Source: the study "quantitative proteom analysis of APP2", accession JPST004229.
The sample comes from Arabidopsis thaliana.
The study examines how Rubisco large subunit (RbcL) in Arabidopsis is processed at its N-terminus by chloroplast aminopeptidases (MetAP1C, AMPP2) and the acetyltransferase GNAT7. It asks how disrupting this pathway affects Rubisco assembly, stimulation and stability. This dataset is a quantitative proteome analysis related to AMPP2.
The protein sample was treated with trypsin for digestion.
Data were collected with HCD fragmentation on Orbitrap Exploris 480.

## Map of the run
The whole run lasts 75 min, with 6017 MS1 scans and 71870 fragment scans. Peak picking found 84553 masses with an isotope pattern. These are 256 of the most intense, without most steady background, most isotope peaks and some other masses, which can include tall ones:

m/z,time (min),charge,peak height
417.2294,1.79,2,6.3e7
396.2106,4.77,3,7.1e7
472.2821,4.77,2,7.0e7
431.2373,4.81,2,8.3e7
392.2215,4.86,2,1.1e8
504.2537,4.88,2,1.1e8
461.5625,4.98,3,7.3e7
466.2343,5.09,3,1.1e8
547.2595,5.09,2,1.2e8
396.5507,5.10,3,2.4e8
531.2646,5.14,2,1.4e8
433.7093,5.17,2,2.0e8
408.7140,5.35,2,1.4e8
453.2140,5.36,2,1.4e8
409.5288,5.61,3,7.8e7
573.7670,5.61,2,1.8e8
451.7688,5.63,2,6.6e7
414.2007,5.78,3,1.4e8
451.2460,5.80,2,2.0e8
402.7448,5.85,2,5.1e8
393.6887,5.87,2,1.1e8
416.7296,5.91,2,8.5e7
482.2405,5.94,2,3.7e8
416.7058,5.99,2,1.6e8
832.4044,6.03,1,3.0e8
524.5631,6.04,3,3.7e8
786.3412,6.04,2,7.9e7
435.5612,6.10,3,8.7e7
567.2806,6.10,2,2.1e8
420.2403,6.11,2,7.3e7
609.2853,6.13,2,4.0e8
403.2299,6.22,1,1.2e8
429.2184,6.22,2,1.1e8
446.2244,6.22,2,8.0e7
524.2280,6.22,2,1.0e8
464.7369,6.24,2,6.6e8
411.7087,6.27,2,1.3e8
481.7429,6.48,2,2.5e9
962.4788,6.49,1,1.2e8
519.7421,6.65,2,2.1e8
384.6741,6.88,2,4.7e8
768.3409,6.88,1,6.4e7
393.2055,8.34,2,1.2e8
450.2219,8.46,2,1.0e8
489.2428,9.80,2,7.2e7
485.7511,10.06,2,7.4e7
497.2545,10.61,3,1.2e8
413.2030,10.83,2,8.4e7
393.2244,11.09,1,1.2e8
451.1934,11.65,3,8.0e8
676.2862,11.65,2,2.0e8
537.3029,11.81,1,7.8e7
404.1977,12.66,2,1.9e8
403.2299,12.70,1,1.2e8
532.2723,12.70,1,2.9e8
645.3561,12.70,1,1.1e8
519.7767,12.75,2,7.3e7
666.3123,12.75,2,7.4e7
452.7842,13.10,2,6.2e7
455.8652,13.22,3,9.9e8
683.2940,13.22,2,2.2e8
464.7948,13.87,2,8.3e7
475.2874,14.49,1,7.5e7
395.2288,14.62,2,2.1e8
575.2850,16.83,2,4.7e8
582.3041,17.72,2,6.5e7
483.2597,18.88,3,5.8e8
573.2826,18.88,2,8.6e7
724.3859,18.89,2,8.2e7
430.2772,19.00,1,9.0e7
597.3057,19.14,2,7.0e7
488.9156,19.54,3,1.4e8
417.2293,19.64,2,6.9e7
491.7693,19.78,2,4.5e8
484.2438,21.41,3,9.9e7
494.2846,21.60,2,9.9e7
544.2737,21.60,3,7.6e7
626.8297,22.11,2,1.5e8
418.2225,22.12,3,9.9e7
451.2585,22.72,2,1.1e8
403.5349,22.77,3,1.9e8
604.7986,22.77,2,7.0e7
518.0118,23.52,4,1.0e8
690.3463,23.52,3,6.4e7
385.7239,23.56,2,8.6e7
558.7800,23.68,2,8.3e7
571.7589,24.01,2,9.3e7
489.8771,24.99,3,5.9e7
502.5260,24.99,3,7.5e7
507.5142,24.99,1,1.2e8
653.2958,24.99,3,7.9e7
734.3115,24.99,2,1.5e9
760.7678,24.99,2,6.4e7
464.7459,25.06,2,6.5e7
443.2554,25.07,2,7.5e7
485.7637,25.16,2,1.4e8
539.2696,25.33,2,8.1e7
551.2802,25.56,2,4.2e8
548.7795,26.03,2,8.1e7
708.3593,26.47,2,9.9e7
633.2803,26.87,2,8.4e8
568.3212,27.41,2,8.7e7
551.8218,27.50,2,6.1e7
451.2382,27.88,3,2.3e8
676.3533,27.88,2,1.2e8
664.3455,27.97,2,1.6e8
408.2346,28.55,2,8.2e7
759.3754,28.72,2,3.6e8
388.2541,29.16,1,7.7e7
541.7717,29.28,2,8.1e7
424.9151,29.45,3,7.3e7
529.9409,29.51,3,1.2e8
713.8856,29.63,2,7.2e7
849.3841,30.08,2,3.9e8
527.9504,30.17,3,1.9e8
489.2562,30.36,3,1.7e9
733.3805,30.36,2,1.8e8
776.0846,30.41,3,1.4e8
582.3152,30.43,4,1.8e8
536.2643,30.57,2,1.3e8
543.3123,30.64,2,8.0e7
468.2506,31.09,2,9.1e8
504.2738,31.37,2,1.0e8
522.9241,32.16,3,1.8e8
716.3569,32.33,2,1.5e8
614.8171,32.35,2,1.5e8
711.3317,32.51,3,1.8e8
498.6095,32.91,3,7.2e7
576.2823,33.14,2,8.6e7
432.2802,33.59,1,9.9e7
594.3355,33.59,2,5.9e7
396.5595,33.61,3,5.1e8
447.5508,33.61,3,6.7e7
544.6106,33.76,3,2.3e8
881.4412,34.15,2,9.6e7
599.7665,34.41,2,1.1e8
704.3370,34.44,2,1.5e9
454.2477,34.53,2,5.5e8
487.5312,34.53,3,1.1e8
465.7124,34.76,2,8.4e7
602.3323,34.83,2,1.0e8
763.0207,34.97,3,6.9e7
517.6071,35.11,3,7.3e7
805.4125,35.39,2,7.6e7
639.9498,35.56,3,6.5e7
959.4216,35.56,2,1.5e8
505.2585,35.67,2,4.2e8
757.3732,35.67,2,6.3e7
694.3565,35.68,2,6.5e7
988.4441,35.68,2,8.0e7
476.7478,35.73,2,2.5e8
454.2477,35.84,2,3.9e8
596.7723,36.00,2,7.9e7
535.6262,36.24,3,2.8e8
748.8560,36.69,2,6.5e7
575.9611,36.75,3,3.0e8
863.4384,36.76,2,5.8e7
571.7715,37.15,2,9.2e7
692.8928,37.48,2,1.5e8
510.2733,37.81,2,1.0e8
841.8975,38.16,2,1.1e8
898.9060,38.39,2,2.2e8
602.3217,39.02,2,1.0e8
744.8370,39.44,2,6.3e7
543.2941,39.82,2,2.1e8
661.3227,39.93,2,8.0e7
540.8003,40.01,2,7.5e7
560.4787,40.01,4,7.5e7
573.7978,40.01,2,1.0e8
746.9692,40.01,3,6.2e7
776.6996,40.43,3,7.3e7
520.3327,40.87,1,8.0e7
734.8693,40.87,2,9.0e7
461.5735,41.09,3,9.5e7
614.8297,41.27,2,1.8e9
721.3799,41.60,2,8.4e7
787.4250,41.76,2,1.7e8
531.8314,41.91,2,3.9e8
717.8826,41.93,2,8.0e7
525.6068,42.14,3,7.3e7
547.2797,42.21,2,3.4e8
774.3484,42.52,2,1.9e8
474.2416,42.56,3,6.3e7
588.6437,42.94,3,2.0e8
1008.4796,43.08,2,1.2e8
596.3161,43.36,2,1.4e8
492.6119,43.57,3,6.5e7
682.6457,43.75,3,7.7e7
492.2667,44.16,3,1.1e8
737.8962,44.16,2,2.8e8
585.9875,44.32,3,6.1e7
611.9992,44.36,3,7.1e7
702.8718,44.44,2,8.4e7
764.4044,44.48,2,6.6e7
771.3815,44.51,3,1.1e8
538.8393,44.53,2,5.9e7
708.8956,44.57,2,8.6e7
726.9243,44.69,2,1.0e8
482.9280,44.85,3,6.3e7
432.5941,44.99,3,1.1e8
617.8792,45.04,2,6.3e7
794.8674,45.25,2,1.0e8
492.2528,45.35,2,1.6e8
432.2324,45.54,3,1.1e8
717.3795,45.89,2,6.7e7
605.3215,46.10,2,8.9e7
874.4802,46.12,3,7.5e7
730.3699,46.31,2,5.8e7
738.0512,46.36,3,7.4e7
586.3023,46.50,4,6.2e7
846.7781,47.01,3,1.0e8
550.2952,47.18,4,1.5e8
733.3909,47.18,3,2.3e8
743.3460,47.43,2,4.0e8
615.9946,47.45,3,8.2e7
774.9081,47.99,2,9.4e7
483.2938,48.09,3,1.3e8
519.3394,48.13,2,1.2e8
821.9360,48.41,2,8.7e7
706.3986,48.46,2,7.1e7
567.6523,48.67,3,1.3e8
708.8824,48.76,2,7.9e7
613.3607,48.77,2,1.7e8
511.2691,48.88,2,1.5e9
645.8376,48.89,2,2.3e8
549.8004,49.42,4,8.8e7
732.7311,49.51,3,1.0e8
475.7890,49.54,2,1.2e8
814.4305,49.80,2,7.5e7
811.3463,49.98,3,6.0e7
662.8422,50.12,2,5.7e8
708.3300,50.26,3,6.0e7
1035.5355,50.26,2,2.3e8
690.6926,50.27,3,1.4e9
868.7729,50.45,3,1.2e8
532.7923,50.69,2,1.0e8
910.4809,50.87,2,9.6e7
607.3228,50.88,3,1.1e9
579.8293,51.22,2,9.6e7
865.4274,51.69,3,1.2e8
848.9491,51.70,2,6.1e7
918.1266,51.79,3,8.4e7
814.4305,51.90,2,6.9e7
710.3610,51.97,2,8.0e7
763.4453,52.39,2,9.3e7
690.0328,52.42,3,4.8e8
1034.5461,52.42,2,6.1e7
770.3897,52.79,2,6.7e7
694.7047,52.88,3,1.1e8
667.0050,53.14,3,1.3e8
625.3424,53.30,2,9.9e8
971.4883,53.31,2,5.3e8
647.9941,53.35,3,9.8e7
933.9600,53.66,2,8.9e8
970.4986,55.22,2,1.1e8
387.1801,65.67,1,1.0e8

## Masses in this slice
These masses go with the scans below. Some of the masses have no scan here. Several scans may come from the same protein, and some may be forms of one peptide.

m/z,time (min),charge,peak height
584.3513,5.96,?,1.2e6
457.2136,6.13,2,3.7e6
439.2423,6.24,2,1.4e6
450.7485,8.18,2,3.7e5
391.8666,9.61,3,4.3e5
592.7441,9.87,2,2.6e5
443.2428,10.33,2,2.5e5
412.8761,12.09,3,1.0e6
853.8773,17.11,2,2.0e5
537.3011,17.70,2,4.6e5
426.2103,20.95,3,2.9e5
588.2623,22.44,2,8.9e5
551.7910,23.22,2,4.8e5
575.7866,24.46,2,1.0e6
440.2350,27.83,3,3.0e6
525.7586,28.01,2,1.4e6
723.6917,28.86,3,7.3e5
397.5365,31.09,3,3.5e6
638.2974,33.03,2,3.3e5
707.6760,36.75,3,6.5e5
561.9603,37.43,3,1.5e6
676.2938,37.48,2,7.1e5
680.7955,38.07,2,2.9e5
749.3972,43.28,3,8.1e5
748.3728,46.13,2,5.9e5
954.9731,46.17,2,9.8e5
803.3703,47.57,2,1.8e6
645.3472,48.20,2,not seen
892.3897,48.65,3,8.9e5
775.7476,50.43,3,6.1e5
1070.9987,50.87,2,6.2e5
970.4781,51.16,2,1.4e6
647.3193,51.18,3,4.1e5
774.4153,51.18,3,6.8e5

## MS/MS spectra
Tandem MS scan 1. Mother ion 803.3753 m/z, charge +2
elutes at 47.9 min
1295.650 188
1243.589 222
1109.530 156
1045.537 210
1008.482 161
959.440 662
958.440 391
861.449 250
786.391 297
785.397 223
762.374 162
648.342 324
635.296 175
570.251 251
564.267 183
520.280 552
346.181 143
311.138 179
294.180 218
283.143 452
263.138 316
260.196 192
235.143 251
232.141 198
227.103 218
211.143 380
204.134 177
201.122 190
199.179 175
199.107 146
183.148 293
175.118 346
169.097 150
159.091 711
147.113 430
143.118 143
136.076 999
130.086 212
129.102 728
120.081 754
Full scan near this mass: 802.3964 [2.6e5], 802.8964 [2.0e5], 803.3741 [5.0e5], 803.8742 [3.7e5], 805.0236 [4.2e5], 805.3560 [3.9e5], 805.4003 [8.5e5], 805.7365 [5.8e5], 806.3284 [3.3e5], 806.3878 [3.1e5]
Assignment: YFWTM[+15.9949]VNQPEFK
Confidence in the match: very strong, 99%
From: Probable elongation factor 1-gamma 2 (At1g57720, Q9FVT2)
Ions assigned: 120.081 imm. F, 129.102 y1-18, 130.086 y1-17, 136.076 imm. Y, 147.113 y1, 159.091 imm. W, 199.107 internal PE-28, 227.103 internal PE, 283.143 a2, 294.180 y2, 311.138 b2, 520.280 y4, 648.342 y5, 762.374 y6, 861.449 y7, 1008.482 y8, 1045.537 y9-64, 1109.530 y9

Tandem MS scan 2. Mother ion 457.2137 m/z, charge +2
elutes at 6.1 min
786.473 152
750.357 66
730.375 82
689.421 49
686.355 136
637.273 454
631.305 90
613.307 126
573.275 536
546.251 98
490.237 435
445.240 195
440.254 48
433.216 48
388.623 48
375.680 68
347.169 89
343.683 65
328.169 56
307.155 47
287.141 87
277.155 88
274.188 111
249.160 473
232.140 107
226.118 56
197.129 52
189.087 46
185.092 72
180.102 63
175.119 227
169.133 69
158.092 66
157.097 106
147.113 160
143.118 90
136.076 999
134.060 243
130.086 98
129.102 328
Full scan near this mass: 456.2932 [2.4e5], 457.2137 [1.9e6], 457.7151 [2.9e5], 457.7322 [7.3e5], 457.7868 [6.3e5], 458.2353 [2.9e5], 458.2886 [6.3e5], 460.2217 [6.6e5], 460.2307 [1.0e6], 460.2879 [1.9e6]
Assignment: YLM[+15.9949]GNGSR
Confidence in the match: very strong, 99%
From: Phosphoglycerate kinase 3, cytosolic (PGK3, Q9SAJ4)
Ions assigned: 136.076 imm. Y, 158.092 y1-17, 175.119 y1, 249.160 a2, 277.155 b2, 343.683 y7-64^2, 375.680 y7^2, 433.216 y4, 490.237 y5, 573.275 y6-64, 637.273 y6, 686.355 y7-64, 750.357 y7

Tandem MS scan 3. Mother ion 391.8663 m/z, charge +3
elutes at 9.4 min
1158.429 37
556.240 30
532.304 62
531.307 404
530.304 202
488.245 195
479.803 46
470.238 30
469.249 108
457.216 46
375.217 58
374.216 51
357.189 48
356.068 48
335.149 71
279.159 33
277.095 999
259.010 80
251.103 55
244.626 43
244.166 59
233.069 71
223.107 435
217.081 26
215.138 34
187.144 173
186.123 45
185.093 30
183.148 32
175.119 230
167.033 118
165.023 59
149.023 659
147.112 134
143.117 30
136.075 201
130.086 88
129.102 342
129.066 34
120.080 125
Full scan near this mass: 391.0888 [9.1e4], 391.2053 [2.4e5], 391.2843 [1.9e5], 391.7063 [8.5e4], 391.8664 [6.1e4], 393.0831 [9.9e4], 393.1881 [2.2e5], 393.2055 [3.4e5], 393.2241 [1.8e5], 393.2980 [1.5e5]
Assignment: not identified

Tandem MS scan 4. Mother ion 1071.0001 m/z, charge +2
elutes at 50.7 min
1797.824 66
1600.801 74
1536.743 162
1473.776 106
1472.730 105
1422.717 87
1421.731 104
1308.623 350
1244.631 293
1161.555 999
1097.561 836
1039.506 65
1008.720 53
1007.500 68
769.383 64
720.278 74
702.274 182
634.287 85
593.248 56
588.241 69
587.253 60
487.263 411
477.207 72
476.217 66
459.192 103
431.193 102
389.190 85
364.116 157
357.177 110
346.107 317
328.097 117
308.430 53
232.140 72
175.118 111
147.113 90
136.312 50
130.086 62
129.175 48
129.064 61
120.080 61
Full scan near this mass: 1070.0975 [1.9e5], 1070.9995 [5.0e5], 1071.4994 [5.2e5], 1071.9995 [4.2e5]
Assignment: ESM[+15.9949]LQDLFPTSELM[+15.9949]PGASR
Confidence in the match: very strong, 99%
From: (DL)-glycerol-3-phosphatase 2 (GPP2, Q8VZP1)
Ions assigned: 120.080 imm. F, 129.064 internal GA, 175.118 y1, 346.107 b3-18, 357.177 internal LQD, 364.116 b3, 459.192 b4-18, 476.217 internal SM[+15.9949]LQ, 477.207 b4, 487.263 y5, 587.253 b5-18, 588.241 b5-17, 634.287 y6, 702.274 b6-18, 720.278 b6, 1097.561 y11-64, 1161.555 y11, 1244.631 y12-64, 1308.623 y12, 1421.731 y13, 1472.730 y14-64, 1536.743 y14, 1600.801 y15-64

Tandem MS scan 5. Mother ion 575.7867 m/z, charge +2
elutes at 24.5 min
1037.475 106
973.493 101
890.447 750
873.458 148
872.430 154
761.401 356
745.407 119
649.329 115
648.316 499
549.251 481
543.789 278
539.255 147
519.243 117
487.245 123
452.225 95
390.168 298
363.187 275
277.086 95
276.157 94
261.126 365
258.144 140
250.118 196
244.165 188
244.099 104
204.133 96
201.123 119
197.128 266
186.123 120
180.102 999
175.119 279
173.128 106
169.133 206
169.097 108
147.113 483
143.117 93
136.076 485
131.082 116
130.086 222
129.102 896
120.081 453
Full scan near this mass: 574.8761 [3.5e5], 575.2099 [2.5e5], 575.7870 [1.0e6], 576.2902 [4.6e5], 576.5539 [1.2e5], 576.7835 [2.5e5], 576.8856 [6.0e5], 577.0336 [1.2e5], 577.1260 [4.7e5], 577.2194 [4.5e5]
Assignment: LM[+15.9949]ELVGESEK
Confidence in the match: very strong, 99%
From: hypothetical protein (AXX17_At3g09680, A0A384LIF9)
Ions assigned: 129.102 y1-18, 130.086 y1-17, 147.113 y1, 197.128 b2-64, 258.144 y2-18, 261.126 b2, 276.157 y2, 277.086 internal M[+15.9949]E, 363.187 y3, 390.168 b3, 487.245 y9-64^2, 519.243 y9^2, 543.789 precursor-64^2, 549.251 y5, 648.316 y6, 761.401 y7, 872.430 y8-18, 890.447 y8, 1037.475 y9

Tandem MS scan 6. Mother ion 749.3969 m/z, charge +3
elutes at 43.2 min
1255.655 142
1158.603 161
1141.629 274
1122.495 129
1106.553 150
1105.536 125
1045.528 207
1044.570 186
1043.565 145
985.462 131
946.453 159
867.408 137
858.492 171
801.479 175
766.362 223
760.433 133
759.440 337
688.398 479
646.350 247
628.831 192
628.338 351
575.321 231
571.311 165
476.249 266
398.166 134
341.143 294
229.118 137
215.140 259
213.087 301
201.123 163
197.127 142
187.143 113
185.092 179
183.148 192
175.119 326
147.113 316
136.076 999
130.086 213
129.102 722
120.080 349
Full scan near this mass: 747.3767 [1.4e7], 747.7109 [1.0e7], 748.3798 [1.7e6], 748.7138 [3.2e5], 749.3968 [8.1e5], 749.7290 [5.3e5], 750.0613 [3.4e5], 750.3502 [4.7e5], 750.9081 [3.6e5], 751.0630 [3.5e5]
Assignment: LKEENGLSYAPDQILVSNGAK
Confidence in the match: strong, 90%
From: Bifunctional aspartate aminotransferase and glutamate/aspartate-prephenate aminotransferase (PAT, Q9SIE1)
Ions assigned: 129.102 y1-18, 130.086 y1-17, 136.076 imm. Y, 147.113 y1, 201.123 y2-17, 476.249 y5, 571.311 y11^2, 575.321 y6, 688.398 y7, 801.479 y8, 1044.570 y10, 1105.536 b10, 1141.629 y11

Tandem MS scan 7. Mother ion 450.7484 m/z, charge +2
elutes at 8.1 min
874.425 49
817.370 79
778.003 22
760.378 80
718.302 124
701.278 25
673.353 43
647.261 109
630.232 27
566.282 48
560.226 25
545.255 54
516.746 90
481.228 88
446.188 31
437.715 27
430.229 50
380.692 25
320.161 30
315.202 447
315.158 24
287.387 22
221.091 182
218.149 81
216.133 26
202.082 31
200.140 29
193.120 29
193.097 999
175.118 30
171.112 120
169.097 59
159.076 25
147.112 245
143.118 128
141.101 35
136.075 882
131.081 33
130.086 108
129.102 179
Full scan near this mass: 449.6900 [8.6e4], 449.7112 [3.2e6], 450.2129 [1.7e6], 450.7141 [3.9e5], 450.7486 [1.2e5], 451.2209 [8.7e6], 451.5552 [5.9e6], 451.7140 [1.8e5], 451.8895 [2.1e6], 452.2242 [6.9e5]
Assignment: IGGRSDPAK
Confidence in the match: very strong, 99%
From: NAD(P)H-quinone oxidoreductase subunit T, chloroplastic (ndhT, Q9SMS0)
Ions assigned: 129.102 y1-18, 130.086 y1-17, 143.118 a2, 147.112 y1, 171.112 b2, 200.140 a3, 218.149 y2, 315.202 y3, 430.229 y4

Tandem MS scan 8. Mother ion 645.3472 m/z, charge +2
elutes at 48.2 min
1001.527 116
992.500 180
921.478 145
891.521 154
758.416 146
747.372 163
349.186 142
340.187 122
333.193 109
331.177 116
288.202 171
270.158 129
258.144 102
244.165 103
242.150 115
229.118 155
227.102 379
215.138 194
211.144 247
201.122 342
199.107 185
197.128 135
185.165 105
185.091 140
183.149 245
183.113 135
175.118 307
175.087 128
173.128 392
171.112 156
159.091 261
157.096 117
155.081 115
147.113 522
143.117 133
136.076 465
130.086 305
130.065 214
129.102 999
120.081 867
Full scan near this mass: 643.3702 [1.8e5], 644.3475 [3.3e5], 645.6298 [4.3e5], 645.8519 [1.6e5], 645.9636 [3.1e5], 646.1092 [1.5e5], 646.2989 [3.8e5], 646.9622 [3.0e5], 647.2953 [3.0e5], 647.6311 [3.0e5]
Assignment: no peptide assigned

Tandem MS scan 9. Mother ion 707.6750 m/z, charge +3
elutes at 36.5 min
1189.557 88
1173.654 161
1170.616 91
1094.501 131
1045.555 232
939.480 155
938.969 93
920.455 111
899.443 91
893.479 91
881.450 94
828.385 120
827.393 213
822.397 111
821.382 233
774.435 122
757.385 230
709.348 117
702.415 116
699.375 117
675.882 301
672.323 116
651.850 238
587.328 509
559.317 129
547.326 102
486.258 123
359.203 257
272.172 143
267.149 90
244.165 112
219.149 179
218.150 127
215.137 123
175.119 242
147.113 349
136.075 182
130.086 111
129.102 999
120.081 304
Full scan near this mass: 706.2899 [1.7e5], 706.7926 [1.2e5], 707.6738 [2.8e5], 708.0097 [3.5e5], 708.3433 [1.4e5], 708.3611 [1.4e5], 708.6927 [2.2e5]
Assignment: AKPNDAETLSSSVDM[+15.9949]SLSPR
Confidence in the match: strong, 90%
From: Bifunctional aspartate aminotransferase and glutamate/aspartate-prephenate aminotransferase (PAT, Q9SIE1)
Ions assigned: 175.119 y1, 272.172 y2, 359.203 y3, 559.317 y5, 757.385 y7-64, 821.382 y7, 827.393 b8, 920.455 y8, 1094.501 y10

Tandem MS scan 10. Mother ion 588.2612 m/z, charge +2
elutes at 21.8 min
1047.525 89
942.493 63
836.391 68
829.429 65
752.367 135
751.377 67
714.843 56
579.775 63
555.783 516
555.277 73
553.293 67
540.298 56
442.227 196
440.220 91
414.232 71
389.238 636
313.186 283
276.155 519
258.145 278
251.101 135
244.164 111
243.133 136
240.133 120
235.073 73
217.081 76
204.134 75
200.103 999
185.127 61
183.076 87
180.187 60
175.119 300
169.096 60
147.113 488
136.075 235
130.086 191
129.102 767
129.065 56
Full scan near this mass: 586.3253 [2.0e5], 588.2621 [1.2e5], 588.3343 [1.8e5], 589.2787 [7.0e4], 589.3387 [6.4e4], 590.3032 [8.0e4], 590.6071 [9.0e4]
Assignment: unidentified

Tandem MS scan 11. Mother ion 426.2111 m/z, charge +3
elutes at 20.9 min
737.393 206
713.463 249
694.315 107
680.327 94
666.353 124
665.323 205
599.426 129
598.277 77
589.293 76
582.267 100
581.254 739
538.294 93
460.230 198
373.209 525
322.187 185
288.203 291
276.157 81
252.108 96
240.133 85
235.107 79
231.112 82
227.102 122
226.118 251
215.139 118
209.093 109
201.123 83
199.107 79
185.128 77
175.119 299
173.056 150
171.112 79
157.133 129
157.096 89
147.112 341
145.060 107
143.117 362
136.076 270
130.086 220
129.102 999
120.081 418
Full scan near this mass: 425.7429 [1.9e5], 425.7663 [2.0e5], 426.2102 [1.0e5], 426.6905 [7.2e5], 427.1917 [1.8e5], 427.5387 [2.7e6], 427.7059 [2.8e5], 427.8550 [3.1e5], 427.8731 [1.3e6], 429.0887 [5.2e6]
Assignment: LEDPKEQDFR
Confidence in the match: very strong, 99%
From: NAD(P)H-quinone oxidoreductase subunit T, chloroplastic (ndhT, Q9SMS0)
Ions assigned: 120.081 imm. F, 175.119 y1, 215.139 a2, 322.187 y2, 460.230 y7^2, 582.267 y9^2, 694.315 y5

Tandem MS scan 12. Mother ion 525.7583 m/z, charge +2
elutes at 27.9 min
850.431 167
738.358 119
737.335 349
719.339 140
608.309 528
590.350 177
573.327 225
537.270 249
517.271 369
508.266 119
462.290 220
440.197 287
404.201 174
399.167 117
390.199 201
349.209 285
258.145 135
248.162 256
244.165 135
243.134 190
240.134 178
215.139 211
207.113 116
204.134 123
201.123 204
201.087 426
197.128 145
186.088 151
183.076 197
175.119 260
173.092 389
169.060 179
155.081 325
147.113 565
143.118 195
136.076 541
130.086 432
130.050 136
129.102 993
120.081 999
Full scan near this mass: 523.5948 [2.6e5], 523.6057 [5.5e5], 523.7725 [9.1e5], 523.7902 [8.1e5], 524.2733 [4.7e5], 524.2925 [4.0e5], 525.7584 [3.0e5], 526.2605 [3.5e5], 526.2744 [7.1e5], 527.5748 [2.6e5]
Assignment: EALEAFNEK
Confidence in the match: very strong, 99%
From: hypothetical protein (AXX17_At3g09680, A0A384LIF9)
Ions assigned: 120.081 imm. F, 129.102 y1-18, 130.086 y1-17, 147.113 y1, 173.092 a2, 183.076 b2-18, 201.087 b2, 215.139 internal LE-28, 243.134 internal LE, 258.145 y2-18, 390.199 y3, 537.270 y4, 608.309 y5, 719.339 y6-18, 737.335 y6, 850.431 y7

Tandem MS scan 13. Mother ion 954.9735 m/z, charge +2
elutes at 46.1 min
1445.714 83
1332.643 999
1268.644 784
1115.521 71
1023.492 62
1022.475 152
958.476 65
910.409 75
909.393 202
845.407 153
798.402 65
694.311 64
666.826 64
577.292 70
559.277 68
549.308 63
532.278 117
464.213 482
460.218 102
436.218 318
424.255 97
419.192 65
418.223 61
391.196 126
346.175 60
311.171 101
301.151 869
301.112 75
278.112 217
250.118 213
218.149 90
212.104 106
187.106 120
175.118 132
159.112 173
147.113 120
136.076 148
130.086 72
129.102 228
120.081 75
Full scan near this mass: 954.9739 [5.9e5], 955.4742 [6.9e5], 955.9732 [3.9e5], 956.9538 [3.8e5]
Assignment: SVNYLPNVLSQM[+15.9949]EAEAK
Confidence in the match: very strong, 99%
From: D-amino-acid transaminase, chloroplastic (DAAT, Q8L493)
Ions assigned: 129.102 y1-18, 130.086 y1-17, 136.076 imm. Y, 147.113 y1, 159.112 a2, 187.106 b2, 212.104 internal PN, 218.149 y2, 250.118 internal NY-28, 278.112 internal NY, 301.151 b3, 311.171 internal PNV, 391.196 internal NYL, 418.223 y4, 424.255 internal LPNV, 436.218 a4, 464.213 b4, 559.277 b5-18, 577.292 b5, 666.826 y12^2, 694.311 y6, 909.393 y8, 958.476 y9-64, 1022.475 y9, 1268.644 y12-64, 1332.643 y12, 1445.714 y13

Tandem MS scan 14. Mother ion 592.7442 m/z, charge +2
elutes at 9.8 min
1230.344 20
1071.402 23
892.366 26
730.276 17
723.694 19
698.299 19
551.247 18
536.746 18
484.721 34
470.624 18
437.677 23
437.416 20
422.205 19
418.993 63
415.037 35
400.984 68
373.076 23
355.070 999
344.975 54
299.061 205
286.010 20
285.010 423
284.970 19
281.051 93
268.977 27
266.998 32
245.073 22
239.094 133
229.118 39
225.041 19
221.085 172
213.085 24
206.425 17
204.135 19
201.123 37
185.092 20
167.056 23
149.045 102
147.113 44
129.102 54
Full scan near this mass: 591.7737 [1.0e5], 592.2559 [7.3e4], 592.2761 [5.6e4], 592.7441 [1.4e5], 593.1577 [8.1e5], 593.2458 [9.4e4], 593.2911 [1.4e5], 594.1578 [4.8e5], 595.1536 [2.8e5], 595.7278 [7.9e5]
Assignment: LDEEM[+15.9949]EAM[+15.9949]GK
Confidence in the match: strong, 90%
From: Disease resistance protein RPH8A (RPH8A, P59584) (or a close relative)
Ions assigned: 129.102 y1-18, 147.113 y1, 201.123 a2, 204.135 y2, 229.118 b2, 422.205 y4, 551.247 y5, 892.366 y8-64, 1071.402 y9

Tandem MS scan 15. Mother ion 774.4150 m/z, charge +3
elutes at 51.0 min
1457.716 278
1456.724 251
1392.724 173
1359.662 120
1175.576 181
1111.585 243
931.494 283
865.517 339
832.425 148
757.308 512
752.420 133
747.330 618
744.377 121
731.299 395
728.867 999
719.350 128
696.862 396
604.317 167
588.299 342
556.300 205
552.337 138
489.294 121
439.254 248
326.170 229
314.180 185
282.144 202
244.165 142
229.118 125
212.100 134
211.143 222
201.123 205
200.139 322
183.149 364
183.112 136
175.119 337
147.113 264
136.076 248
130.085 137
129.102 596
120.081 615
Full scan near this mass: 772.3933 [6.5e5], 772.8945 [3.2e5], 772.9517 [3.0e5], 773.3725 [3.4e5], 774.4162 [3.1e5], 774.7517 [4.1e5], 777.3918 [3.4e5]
Assignment: AKNPLDLLPPSPM[+15.9949]VLDDWKR
Confidence in the match: very strong, 99%
From: Probable elongation factor 1-gamma 2 (At1g57720, Q9FVT2) (or a close relative)
Ions assigned: 175.119 y1, 183.112 b2-17, 200.139 b2, 282.144 internal PPS, 314.180 b3, 326.170 internal PLD, 439.254 internal PLDL, 489.294 y3, 552.337 internal PLDLL, 556.300 y9-64^2, 588.299 y9^2, 604.317 y4, 696.862 y12-64^2, 719.350 y5, 728.867 y12^2, 752.420 b7, 832.425 y6, 865.517 b8, 931.494 y7, 1111.585 y9-64, 1175.576 y9, 1359.662 y11, 1392.724 y12-64, 1456.724 y12, 1457.716 y12 iso1

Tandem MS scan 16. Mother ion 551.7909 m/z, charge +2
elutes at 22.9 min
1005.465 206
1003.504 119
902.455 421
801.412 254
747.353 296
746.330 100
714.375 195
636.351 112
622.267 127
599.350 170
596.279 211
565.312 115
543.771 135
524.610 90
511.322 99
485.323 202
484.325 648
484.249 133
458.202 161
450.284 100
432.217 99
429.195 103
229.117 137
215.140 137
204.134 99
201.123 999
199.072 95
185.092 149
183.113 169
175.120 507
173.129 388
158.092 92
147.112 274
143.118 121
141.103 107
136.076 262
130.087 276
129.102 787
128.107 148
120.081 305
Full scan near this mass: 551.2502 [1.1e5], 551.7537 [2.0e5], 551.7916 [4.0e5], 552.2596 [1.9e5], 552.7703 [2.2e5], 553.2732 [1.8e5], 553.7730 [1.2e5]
Assignment: VTTSDDPVIR
Confidence in the match: very strong, 99%
From: Eukaryotic translation initiation factor 3 subunit D (TIF3D1, P56820)
Ions assigned: 158.092 y1-17, 173.129 a2, 175.120 y1, 183.113 b2-18, 201.123 b2, 484.325 y4, 599.350 y5, 714.375 y6, 801.412 y7, 902.455 y8, 1003.504 y9

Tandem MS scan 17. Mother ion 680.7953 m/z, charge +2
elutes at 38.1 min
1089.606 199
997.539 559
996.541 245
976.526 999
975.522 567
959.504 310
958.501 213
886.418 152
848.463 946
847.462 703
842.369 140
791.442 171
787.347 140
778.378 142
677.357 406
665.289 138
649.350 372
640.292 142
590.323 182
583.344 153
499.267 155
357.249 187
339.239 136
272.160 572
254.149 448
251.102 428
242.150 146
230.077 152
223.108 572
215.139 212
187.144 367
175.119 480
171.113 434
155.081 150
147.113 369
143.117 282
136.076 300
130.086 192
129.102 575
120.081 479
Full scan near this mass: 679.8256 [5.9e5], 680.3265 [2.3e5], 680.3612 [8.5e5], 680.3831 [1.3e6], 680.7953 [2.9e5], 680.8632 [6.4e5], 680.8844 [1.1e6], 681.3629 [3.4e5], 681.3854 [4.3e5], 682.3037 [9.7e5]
Assignment: QADGFLM[+15.9949]EYDR
Confidence in the match: weak, 60%
From: Prolamin-like domain-containing protein (AN1_LOCUS24443, A0A654G7U9), if the peptide is right
Ions assigned: 120.081 imm. F, 136.076 imm. Y, 175.119 y1, 665.289 y5-64, 778.378 y6-64, 842.369 y6
Probably co-isolated: VATIQGLSGTGSLR/2 at m/z 680.38, with 171.113 b2, 272.160 b3, 590.323 y6, 677.357 y7, 847.462 y9, 975.522 y10

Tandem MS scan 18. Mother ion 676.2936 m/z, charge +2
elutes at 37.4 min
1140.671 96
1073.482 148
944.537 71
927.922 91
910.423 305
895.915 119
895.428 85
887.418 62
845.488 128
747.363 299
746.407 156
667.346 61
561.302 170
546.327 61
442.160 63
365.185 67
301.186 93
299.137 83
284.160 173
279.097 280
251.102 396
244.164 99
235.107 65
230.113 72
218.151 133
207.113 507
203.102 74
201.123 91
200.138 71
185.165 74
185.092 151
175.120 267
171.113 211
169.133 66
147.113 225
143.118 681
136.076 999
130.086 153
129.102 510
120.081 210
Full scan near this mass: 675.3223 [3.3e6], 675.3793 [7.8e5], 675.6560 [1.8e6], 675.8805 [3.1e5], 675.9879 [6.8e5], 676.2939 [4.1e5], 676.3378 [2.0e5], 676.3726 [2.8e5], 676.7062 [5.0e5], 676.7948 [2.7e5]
Assignment: DYYYADLGSER
Confidence in the match: very strong, 99%
From: Glutamate synthase 1 [NADH], chloroplastic (GLT1, Q9LV03)
Ions assigned: 136.076 imm. Y, 175.120 y1, 251.102 a2, 279.097 b2, 365.185 y7-18^2, 442.160 b3, 561.302 y5, 747.363 y7, 910.423 y8, 1073.482 y9

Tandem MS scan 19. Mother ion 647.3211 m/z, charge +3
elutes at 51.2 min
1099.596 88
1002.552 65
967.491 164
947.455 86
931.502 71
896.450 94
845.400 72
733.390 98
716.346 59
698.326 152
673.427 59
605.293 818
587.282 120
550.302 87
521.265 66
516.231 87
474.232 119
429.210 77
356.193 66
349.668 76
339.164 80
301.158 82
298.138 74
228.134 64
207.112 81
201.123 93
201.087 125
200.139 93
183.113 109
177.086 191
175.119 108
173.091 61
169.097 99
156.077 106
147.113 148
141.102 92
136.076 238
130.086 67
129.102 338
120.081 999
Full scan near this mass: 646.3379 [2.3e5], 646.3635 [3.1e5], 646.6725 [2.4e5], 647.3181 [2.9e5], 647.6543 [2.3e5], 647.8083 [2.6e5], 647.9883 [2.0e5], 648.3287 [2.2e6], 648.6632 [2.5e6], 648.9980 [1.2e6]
Assignment: M[+15.9949]GYAPFSAPAEEAAISALK
Confidence in the match: strong, 90%
From: Probable elongation factor 1-gamma 2 (At1g57720, Q9FVT2)
Ions assigned: 120.081 imm. F, 129.102 y1-18, 130.086 y1-17, 136.076 imm. Y, 147.113 y1, 201.123 y4-17^2, 298.138 internal PAE, 550.302 y11^2, 673.427 y7, 931.502 y9, 1002.552 y10, 1099.596 y11

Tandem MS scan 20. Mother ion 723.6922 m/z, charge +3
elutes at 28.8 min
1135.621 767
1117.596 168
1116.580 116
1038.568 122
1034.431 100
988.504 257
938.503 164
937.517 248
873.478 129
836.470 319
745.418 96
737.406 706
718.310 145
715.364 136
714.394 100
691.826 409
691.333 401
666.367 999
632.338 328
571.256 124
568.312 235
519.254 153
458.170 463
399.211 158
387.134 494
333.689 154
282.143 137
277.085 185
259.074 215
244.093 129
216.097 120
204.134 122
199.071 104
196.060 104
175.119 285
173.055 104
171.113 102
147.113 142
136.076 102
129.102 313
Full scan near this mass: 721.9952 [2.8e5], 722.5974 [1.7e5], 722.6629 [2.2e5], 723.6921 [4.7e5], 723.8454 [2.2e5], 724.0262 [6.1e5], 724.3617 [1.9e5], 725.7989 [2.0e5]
Assignment: EM[+15.9949]QAIETSQPTTVAPAVHSR
Confidence in the match: very strong, 99%
From: hypothetical protein (AXX17_At3g09680, A0A384LIF9)
Ions assigned: 171.113 internal VA, 175.119 y1, 216.097 internal SQ, 259.074 b2-18, 277.085 b2, 333.689 y6^2, 387.134 b3-18, 399.211 y3, 458.170 b4-18, 568.312 y11^2, 571.256 b5-18, 632.338 y12^2, 666.367 y6, 718.310 b6, 737.406 y7, 836.470 y8, 937.517 y9, 1034.431 b9, 1038.568 y10, 1117.596 y11-18, 1135.621 y11

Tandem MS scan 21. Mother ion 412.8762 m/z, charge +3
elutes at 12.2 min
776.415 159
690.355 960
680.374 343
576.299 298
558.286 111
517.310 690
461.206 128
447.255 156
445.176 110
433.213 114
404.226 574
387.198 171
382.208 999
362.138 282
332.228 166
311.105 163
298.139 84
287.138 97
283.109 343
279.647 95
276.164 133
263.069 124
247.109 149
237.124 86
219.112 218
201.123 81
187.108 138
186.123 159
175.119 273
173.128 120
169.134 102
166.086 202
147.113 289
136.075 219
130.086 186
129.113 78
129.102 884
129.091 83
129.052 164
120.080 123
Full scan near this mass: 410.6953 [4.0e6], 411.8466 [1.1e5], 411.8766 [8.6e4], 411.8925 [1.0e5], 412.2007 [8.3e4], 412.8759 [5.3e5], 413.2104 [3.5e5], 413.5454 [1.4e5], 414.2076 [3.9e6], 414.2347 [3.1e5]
Assignment: VM[+15.9949]DVTVEDGKK
Confidence in the match: very strong, 99%
From: D-amino-acid transaminase, chloroplastic (DAAT, Q8L493)
Ions assigned: 129.102 y1-18, 130.086 y1-17, 147.113 y1, 247.109 b2, 279.647 y5-18^2, 298.139 b3-64, 332.228 y3, 362.138 b3, 433.213 a4, 447.255 y4, 461.206 b4, 558.286 y5-18, 576.299 y5, 776.415 y7

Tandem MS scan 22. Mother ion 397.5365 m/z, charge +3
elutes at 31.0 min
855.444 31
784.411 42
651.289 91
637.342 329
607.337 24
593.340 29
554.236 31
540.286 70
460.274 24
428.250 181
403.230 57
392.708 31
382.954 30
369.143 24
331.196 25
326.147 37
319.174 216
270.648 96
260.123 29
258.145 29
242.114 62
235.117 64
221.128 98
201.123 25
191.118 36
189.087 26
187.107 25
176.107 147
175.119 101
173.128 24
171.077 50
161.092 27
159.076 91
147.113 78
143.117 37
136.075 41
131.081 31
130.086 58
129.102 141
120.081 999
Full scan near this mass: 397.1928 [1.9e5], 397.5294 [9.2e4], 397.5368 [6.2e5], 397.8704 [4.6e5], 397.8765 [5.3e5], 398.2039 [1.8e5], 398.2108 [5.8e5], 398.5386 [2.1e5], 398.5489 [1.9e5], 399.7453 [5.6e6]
Assignment: FTSAFPHVER
Confidence in the match: very strong, 99%
From: Probable elongation factor 1-gamma 2 (At1g57720, Q9FVT2)
Ions assigned: 120.081 imm. F, 131.081 internal SA-28, 159.076 internal SA, 161.092 internal TS-28, 171.077 internal TS-18, 175.119 y1, 189.087 internal TS, 221.128 a2, 235.117 internal PH, 242.114 internal TSA-18, 260.123 internal TSA, 270.648 y4^2, 319.174 y5^2, 392.708 y6^2, 403.230 y3, 540.286 y4, 637.342 y5, 784.411 y6, 855.444 y7

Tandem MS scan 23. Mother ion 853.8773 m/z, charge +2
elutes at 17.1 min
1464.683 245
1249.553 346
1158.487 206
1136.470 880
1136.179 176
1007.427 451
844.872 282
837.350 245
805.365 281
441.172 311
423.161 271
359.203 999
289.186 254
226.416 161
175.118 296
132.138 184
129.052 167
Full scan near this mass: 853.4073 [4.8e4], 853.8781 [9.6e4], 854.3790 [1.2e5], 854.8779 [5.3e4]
Assignment: QNSQIESDTTEDPSR
Confidence in the match: strong, 90%
From: Protein LPA2 (LPA2, F4KDA6)
Ions assigned: 175.118 y1, 359.203 y3, 441.172 b4-17, 805.365 y7, 844.872 precursor-18^2, 1007.427 y9, 1136.470 y10, 1249.553 y11

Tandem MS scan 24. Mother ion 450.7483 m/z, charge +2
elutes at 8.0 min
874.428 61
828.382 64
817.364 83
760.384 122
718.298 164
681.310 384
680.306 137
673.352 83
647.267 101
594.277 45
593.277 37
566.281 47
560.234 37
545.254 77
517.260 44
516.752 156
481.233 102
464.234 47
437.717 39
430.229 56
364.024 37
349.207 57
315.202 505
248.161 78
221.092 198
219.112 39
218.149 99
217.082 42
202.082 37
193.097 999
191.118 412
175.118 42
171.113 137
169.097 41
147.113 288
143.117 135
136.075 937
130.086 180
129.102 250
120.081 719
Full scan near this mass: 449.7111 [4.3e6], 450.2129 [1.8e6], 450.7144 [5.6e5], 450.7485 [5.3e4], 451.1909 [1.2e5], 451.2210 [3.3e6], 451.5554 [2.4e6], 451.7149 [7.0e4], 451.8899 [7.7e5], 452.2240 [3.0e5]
Same precursor as scan 7 and at about the same time. Shared peaks include that scan's b2, y1, y2, y3 and y4.
Assignment: IGGRSDPAK
Confidence in the match: very strong, 99%
From: NAD(P)H-quinone oxidoreductase subunit T, chloroplastic (ndhT, Q9SMS0)
Ions assigned: 129.102 y1-18, 130.086 y1-17, 143.117 a2, 147.113 y1, 171.113 b2, 218.149 y2, 315.202 y3, 430.229 y4, 517.260 y5

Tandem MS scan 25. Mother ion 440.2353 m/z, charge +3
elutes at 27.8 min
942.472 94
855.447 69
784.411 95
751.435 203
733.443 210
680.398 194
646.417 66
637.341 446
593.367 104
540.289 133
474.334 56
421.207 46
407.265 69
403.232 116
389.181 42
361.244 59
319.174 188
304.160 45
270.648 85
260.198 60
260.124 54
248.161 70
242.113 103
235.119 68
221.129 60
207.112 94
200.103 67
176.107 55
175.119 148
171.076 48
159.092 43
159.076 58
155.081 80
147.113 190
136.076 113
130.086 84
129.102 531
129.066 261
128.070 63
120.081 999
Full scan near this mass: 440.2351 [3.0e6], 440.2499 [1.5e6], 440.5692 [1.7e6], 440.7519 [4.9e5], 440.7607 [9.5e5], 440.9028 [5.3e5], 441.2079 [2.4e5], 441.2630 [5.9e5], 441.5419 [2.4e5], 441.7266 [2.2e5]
Relative to scan 22, the neutral mass is about 128.10 Da heavier. The peaks in common include that scan's y1, y3, y4, y4^2, y5, y5^2, y6 and y7.
Assignment: KFTSAFPHVER
Confidence in the match: very strong, 99%
From: Probable elongation factor 1-gamma 2 (At1g57720, Q9FVT2)
Ions assigned: 120.081 imm. F, 159.076 internal SA, 175.119 y1, 235.119 internal PH, 242.113 internal TSA-18, 260.124 internal TSA, 270.648 y4^2, 304.160 y2, 319.174 y5^2, 403.232 y3, 540.289 y4, 637.341 y5, 784.411 y6, 855.447 y7, 942.472 y8

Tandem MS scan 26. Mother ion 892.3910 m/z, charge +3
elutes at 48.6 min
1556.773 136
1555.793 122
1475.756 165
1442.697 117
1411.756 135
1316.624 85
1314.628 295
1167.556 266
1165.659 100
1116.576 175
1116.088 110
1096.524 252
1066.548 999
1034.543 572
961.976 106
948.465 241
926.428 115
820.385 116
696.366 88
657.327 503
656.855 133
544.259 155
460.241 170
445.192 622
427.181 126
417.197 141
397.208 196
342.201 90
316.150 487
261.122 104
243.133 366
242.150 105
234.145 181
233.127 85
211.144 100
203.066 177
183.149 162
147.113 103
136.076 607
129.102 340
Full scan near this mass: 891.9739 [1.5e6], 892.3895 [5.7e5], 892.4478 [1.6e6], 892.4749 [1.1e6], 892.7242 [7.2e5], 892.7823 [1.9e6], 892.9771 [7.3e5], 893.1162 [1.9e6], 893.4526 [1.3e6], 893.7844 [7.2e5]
Assignment: M[+15.9949]GTM[+15.9949]VDDINAYSYAYPLDYPSEK
Confidence in the match: weak, 60%
From: PsbP domain-containing protein 5, chloroplastic (PPD5, P82715), if the peptide is right
Ions assigned: 129.102 y1-18, 136.076 imm. Y, 147.113 y1, 417.197 y7-18^2, 460.241 y4, 948.465 y8
Probably co-isolated: SDLEVPIAIRPTSETVM[+15.9949]YPYYSK/3 at m/z 892.45, with 203.066 b2, 234.145 y2, 316.150 b3, 397.208 y3, 445.192 b4, 544.259 b5, 657.327 y5, 820.385 y6

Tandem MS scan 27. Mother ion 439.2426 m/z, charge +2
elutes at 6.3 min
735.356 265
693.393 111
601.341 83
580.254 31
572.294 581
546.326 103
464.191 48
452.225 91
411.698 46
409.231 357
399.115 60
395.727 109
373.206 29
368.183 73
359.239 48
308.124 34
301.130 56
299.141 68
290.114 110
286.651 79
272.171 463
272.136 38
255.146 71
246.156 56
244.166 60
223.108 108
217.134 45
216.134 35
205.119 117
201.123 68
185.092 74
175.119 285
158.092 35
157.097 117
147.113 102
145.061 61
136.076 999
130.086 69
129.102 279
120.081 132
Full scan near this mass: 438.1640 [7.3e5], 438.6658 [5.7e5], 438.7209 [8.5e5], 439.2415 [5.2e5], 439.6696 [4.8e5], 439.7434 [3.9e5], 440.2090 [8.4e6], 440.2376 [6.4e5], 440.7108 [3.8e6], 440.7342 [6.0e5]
Assignment: SPFSSKPK
Confidence in the match: very strong, 99%
From: AP-2 complex subunit mu (AP2M, O23140)
Ions assigned: 120.081 imm. F, 129.102 y1-18, 130.086 y1-17, 147.113 y1, 157.097 a2, 185.092 b2, 244.166 y2, 395.727 y7^2, 546.326 y5, 693.393 y6
Probably co-isolated: GSYYHPR/2 at m/z 440.21, with 145.061 b2, 175.119 y1, 272.171 y2, 308.124 b3, 409.231 y3, 572.294 y4, 735.356 y5

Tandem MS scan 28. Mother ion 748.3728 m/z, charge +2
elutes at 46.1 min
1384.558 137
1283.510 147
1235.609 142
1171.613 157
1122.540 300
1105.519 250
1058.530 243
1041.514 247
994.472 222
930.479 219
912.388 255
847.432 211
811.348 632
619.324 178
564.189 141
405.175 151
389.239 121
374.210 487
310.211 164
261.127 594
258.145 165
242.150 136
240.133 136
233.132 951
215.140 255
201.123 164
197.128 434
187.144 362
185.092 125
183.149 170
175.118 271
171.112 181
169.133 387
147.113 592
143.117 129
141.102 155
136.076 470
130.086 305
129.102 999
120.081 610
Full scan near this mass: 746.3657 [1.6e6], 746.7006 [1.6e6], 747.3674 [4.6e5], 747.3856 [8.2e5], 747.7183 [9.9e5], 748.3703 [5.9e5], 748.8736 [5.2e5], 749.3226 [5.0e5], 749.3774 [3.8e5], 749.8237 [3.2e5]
Assignment: M[+15.9949]LIQM[+15.9949]VETELEK
Confidence in the match: very strong, 99%
From: Pyrophosphate--fructose 6-phosphate 1-phosphotransferase subunit beta 1 (PFP-BETA1, Q8W4M5) (or a close relative)
Ions assigned: 129.102 y1-18, 130.086 y1-17, 147.113 y1, 197.128 b2-64, 233.132 a2, 258.145 y2-18, 261.127 b2, 310.211 b3-64, 374.210 b3, 389.239 y3, 619.324 y5, 847.432 y7, 930.479 y8-64, 994.472 y8, 1058.530 y9-64, 1105.519 y9-17, 1122.540 y9, 1171.613 y10-64, 1235.609 y10

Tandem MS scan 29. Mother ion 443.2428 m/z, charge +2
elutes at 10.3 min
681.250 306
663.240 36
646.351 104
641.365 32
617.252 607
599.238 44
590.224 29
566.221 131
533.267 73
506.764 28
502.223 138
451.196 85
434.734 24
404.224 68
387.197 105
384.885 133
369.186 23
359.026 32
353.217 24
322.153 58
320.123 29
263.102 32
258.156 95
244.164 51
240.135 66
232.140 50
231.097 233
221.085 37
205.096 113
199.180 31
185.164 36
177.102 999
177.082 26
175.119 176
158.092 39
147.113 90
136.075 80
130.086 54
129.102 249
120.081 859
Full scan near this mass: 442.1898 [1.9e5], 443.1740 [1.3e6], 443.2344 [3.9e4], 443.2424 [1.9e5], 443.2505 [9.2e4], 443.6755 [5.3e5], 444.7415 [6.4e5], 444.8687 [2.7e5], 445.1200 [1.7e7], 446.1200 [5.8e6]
Assignment: [-17.0265]-QKLETQR
Confidence in the match: strong, 90%
From: Eukaryotic translation initiation factor 3 subunit D (TIF3D1, P56820)
Ions assigned: 158.092 y1-17, 175.119 y1, 240.135 b2, 353.217 b3, 387.197 y3-17, 404.224 y3, 533.267 y4, 646.351 y5

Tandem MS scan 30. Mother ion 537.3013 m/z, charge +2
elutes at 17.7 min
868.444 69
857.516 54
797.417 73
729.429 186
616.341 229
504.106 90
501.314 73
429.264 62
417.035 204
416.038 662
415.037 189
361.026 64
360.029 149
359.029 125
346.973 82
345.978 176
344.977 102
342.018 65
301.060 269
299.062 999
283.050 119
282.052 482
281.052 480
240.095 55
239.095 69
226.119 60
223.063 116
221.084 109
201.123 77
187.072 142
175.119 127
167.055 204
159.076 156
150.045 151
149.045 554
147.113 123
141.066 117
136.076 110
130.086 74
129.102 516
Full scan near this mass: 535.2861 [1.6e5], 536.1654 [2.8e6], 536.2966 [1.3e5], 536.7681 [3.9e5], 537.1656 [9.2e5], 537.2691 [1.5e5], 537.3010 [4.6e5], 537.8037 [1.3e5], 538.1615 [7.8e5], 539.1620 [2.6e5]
Assignment: TDKIDVVQR
Confidence in the match: strong, 90%
From: Glutamate synthase 1 [NADH], chloroplastic (GLT1, Q9LV03)
Ions assigned: 175.119 y1, 429.264 y7^2, 501.314 y4, 616.341 y5, 729.429 y6, 857.516 y7

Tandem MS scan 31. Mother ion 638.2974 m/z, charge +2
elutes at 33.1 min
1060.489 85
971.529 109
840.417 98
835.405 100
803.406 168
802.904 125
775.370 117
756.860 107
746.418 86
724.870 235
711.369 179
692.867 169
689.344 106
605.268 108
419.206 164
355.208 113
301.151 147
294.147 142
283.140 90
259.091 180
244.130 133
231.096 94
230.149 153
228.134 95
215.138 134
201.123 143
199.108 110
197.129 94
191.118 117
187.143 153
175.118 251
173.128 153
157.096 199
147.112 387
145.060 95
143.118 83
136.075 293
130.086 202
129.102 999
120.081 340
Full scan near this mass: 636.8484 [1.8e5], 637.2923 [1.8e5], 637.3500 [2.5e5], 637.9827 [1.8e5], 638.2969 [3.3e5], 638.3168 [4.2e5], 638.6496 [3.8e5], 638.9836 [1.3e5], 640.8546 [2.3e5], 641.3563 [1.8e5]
Assignment: EELEGLADPM[+15.9949]R
Confidence in the match: strong, 90%
From: hypothetical protein (AXX17_At3g09680, A0A384LIF9)
Ions assigned: 175.118 y1, 231.096 a2, 259.091 b2, 355.208 y3-64, 419.206 y3, 605.268 y5, 711.369 y7-64, 775.370 y7, 840.417 y8-64

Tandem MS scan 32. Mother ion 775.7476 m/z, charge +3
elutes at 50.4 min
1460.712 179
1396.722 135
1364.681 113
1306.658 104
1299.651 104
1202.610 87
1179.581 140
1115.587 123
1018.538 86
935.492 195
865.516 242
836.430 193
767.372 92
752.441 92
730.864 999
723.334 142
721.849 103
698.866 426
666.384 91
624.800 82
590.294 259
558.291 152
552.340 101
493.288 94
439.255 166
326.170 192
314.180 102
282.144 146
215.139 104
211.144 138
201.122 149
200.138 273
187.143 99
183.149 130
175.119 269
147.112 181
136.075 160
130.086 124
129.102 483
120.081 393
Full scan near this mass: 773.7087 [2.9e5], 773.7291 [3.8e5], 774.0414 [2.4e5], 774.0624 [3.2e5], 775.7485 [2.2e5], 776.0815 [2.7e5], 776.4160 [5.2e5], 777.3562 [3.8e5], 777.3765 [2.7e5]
Relative to scan 15, the neutral mass is about 4.00 Da heavier. Shared peaks include that scan's b2, b3, b8 and y1. Shifted by that mass: scan 15's y3 to 493.288, y5 to 723.334, y6 to 836.430, y7 to 935.492, y9 to 1179.581.
Assignment: AKNPLDLLPPSPM[+15.9949]VLDDW[+3.9949]KR
Confidence in the match: strong, 85%
From: Probable elongation factor 1-gamma 2 (At1g57720, Q9FVT2) (or a close relative)
Ions assigned: 175.119 y1, 183.149 internal PL-28, 200.138 b2, 211.144 internal PL, 282.144 internal PPS, 314.180 b3, 326.170 internal PLD, 439.255 internal PLDL, 493.288 y3, 552.340 internal PLDLL, 558.291 y9-64^2, 590.294 y9^2, 624.800 y10-18^2, 698.866 y12-64^2, 721.849 y12-18^2, 723.334 y5, 730.864 y12^2, 752.441 b7, 836.430 y6, 865.516 b8, 935.492 y7, 1115.587 y9-64, 1179.581 y9, 1202.610 y10-64, 1396.722 y12-64, 1460.712 y12

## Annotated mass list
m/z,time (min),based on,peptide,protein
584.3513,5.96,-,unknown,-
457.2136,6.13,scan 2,YLM[+15.9949]GNGSR,PGK3
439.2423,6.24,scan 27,SPFSSKPK,AP2M
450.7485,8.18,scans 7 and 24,IGGRSDPAK,ndhT
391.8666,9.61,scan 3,unknown,-
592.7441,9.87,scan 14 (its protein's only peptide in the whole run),LDEEM[+15.9949]EAM[+15.9949]GK,RPH8A (or a close relative) (rests on one peptide)
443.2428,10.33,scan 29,[-17.0265]-QKLETQR,TIF3D1
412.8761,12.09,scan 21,VM[+15.9949]DVTVEDGKK,DAAT
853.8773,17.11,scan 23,QNSQIESDTTEDPSR,LPA2
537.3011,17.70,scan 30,TDKIDVVQR,GLT1
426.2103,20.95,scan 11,LEDPKEQDFR,ndhT
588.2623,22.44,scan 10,unknown,-
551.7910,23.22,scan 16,VTTSDDPVIR,TIF3D1
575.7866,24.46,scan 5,LM[+15.9949]ELVGESEK,hypothetical protein (A0A384LIF9)
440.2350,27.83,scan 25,KFTSAFPHVER,At1g57720
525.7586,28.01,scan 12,EALEAFNEK,hypothetical protein (A0A384LIF9)
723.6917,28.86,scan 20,EM[+15.9949]QAIETSQPTTVAPAVHSR,hypothetical protein (A0A384LIF9)
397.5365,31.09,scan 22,FTSAFPHVER,At1g57720
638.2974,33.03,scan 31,EELEGLADPM[+15.9949]R,hypothetical protein (A0A384LIF9)
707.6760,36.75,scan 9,AKPNDAETLSSSVDM[+15.9949]SLSPR,PAT
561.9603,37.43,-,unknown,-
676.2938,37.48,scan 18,DYYYADLGSER,GLT1
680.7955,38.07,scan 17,QADGFLM[+15.9949]EYDR (uncertain),"Prolamin-like domain-containing protein (A0A654G7U9), if the peptide is right"
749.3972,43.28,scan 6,LKEENGLSYAPDQILVSNGAK,PAT
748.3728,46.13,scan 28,M[+15.9949]LIQM[+15.9949]VETELEK,PFP-BETA1 (or a close relative)
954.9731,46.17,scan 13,SVNYLPNVLSQM[+15.9949]EAEAK,DAAT
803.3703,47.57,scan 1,YFWTM[+15.9949]VNQPEFK,At1g57720
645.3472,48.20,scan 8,unknown,-
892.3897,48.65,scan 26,M[+15.9949]GTM[+15.9949]VDDINAYSYAYPLDYPSEK (uncertain),"PPD5, if the peptide is right"
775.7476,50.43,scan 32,AKNPLDLLPPSPM[+15.9949]VLDDW[+3.9949]KR,At1g57720 (or a close relative)
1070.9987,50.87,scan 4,ESM[+15.9949]LQDLFPTSELM[+15.9949]PGASR,GPP2
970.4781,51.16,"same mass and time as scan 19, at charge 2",M[+15.9949]GYAPFSAPAEEAAISALK,At1g57720
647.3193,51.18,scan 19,M[+15.9949]GYAPFSAPAEEAAISALK,At1g57720
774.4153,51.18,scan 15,AKNPLDLLPPSPM[+15.9949]VLDDWKR,At1g57720 (or a close relative)

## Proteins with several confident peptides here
- Scans 1, 15, 19, 22, 25 and 32: 5 peptides of Probable elongation factor 1-gamma 2 (At1g57720, Q9FVT2). These scans cover residues 117-135, 178-200 and 253-272 of its 413 residues. 1 of the peptides could also come from a close relative.
- Scans 5, 12, 20 and 31: 4 peptides of hypothetical protein (AXX17_At3g09680, A0A384LIF9). These scans cover residues 3-22, 90-100, 133-141 and 152-161 of its 178 residues.
- Scans 6 and 9: 2 peptides of Bifunctional aspartate aminotransferase and glutamate/aspartate-prephenate aminotransferase (PAT, Q9SIE1). These scans cover residues 56-75 and 149-169 of its 475 residues.
- Scans 7, 11 and 24: 2 peptides of NAD(P)H-quinone oxidoreductase subunit T, chloroplastic (ndhT, Q9SMS0). These scans cover residues 73-81 and 188-197 of its 249 residues.
- Scans 13 and 21: 2 peptides of D-amino-acid transaminase, chloroplastic (DAAT, Q8L493). These scans cover residues 223-239 and 306-316 of its 373 residues.
- Scans 16 and 29: 2 peptides of Eukaryotic translation initiation factor 3 subunit D (TIF3D1, P56820). These scans cover residues 250-259 and 430-436 of its 591 residues.
- Scans 18 and 30: 2 peptides of Glutamate synthase 1 [NADH], chloroplastic (GLT1, Q9LV03). These scans cover residues 311-321 and 1893-1901 of its 2208 residues.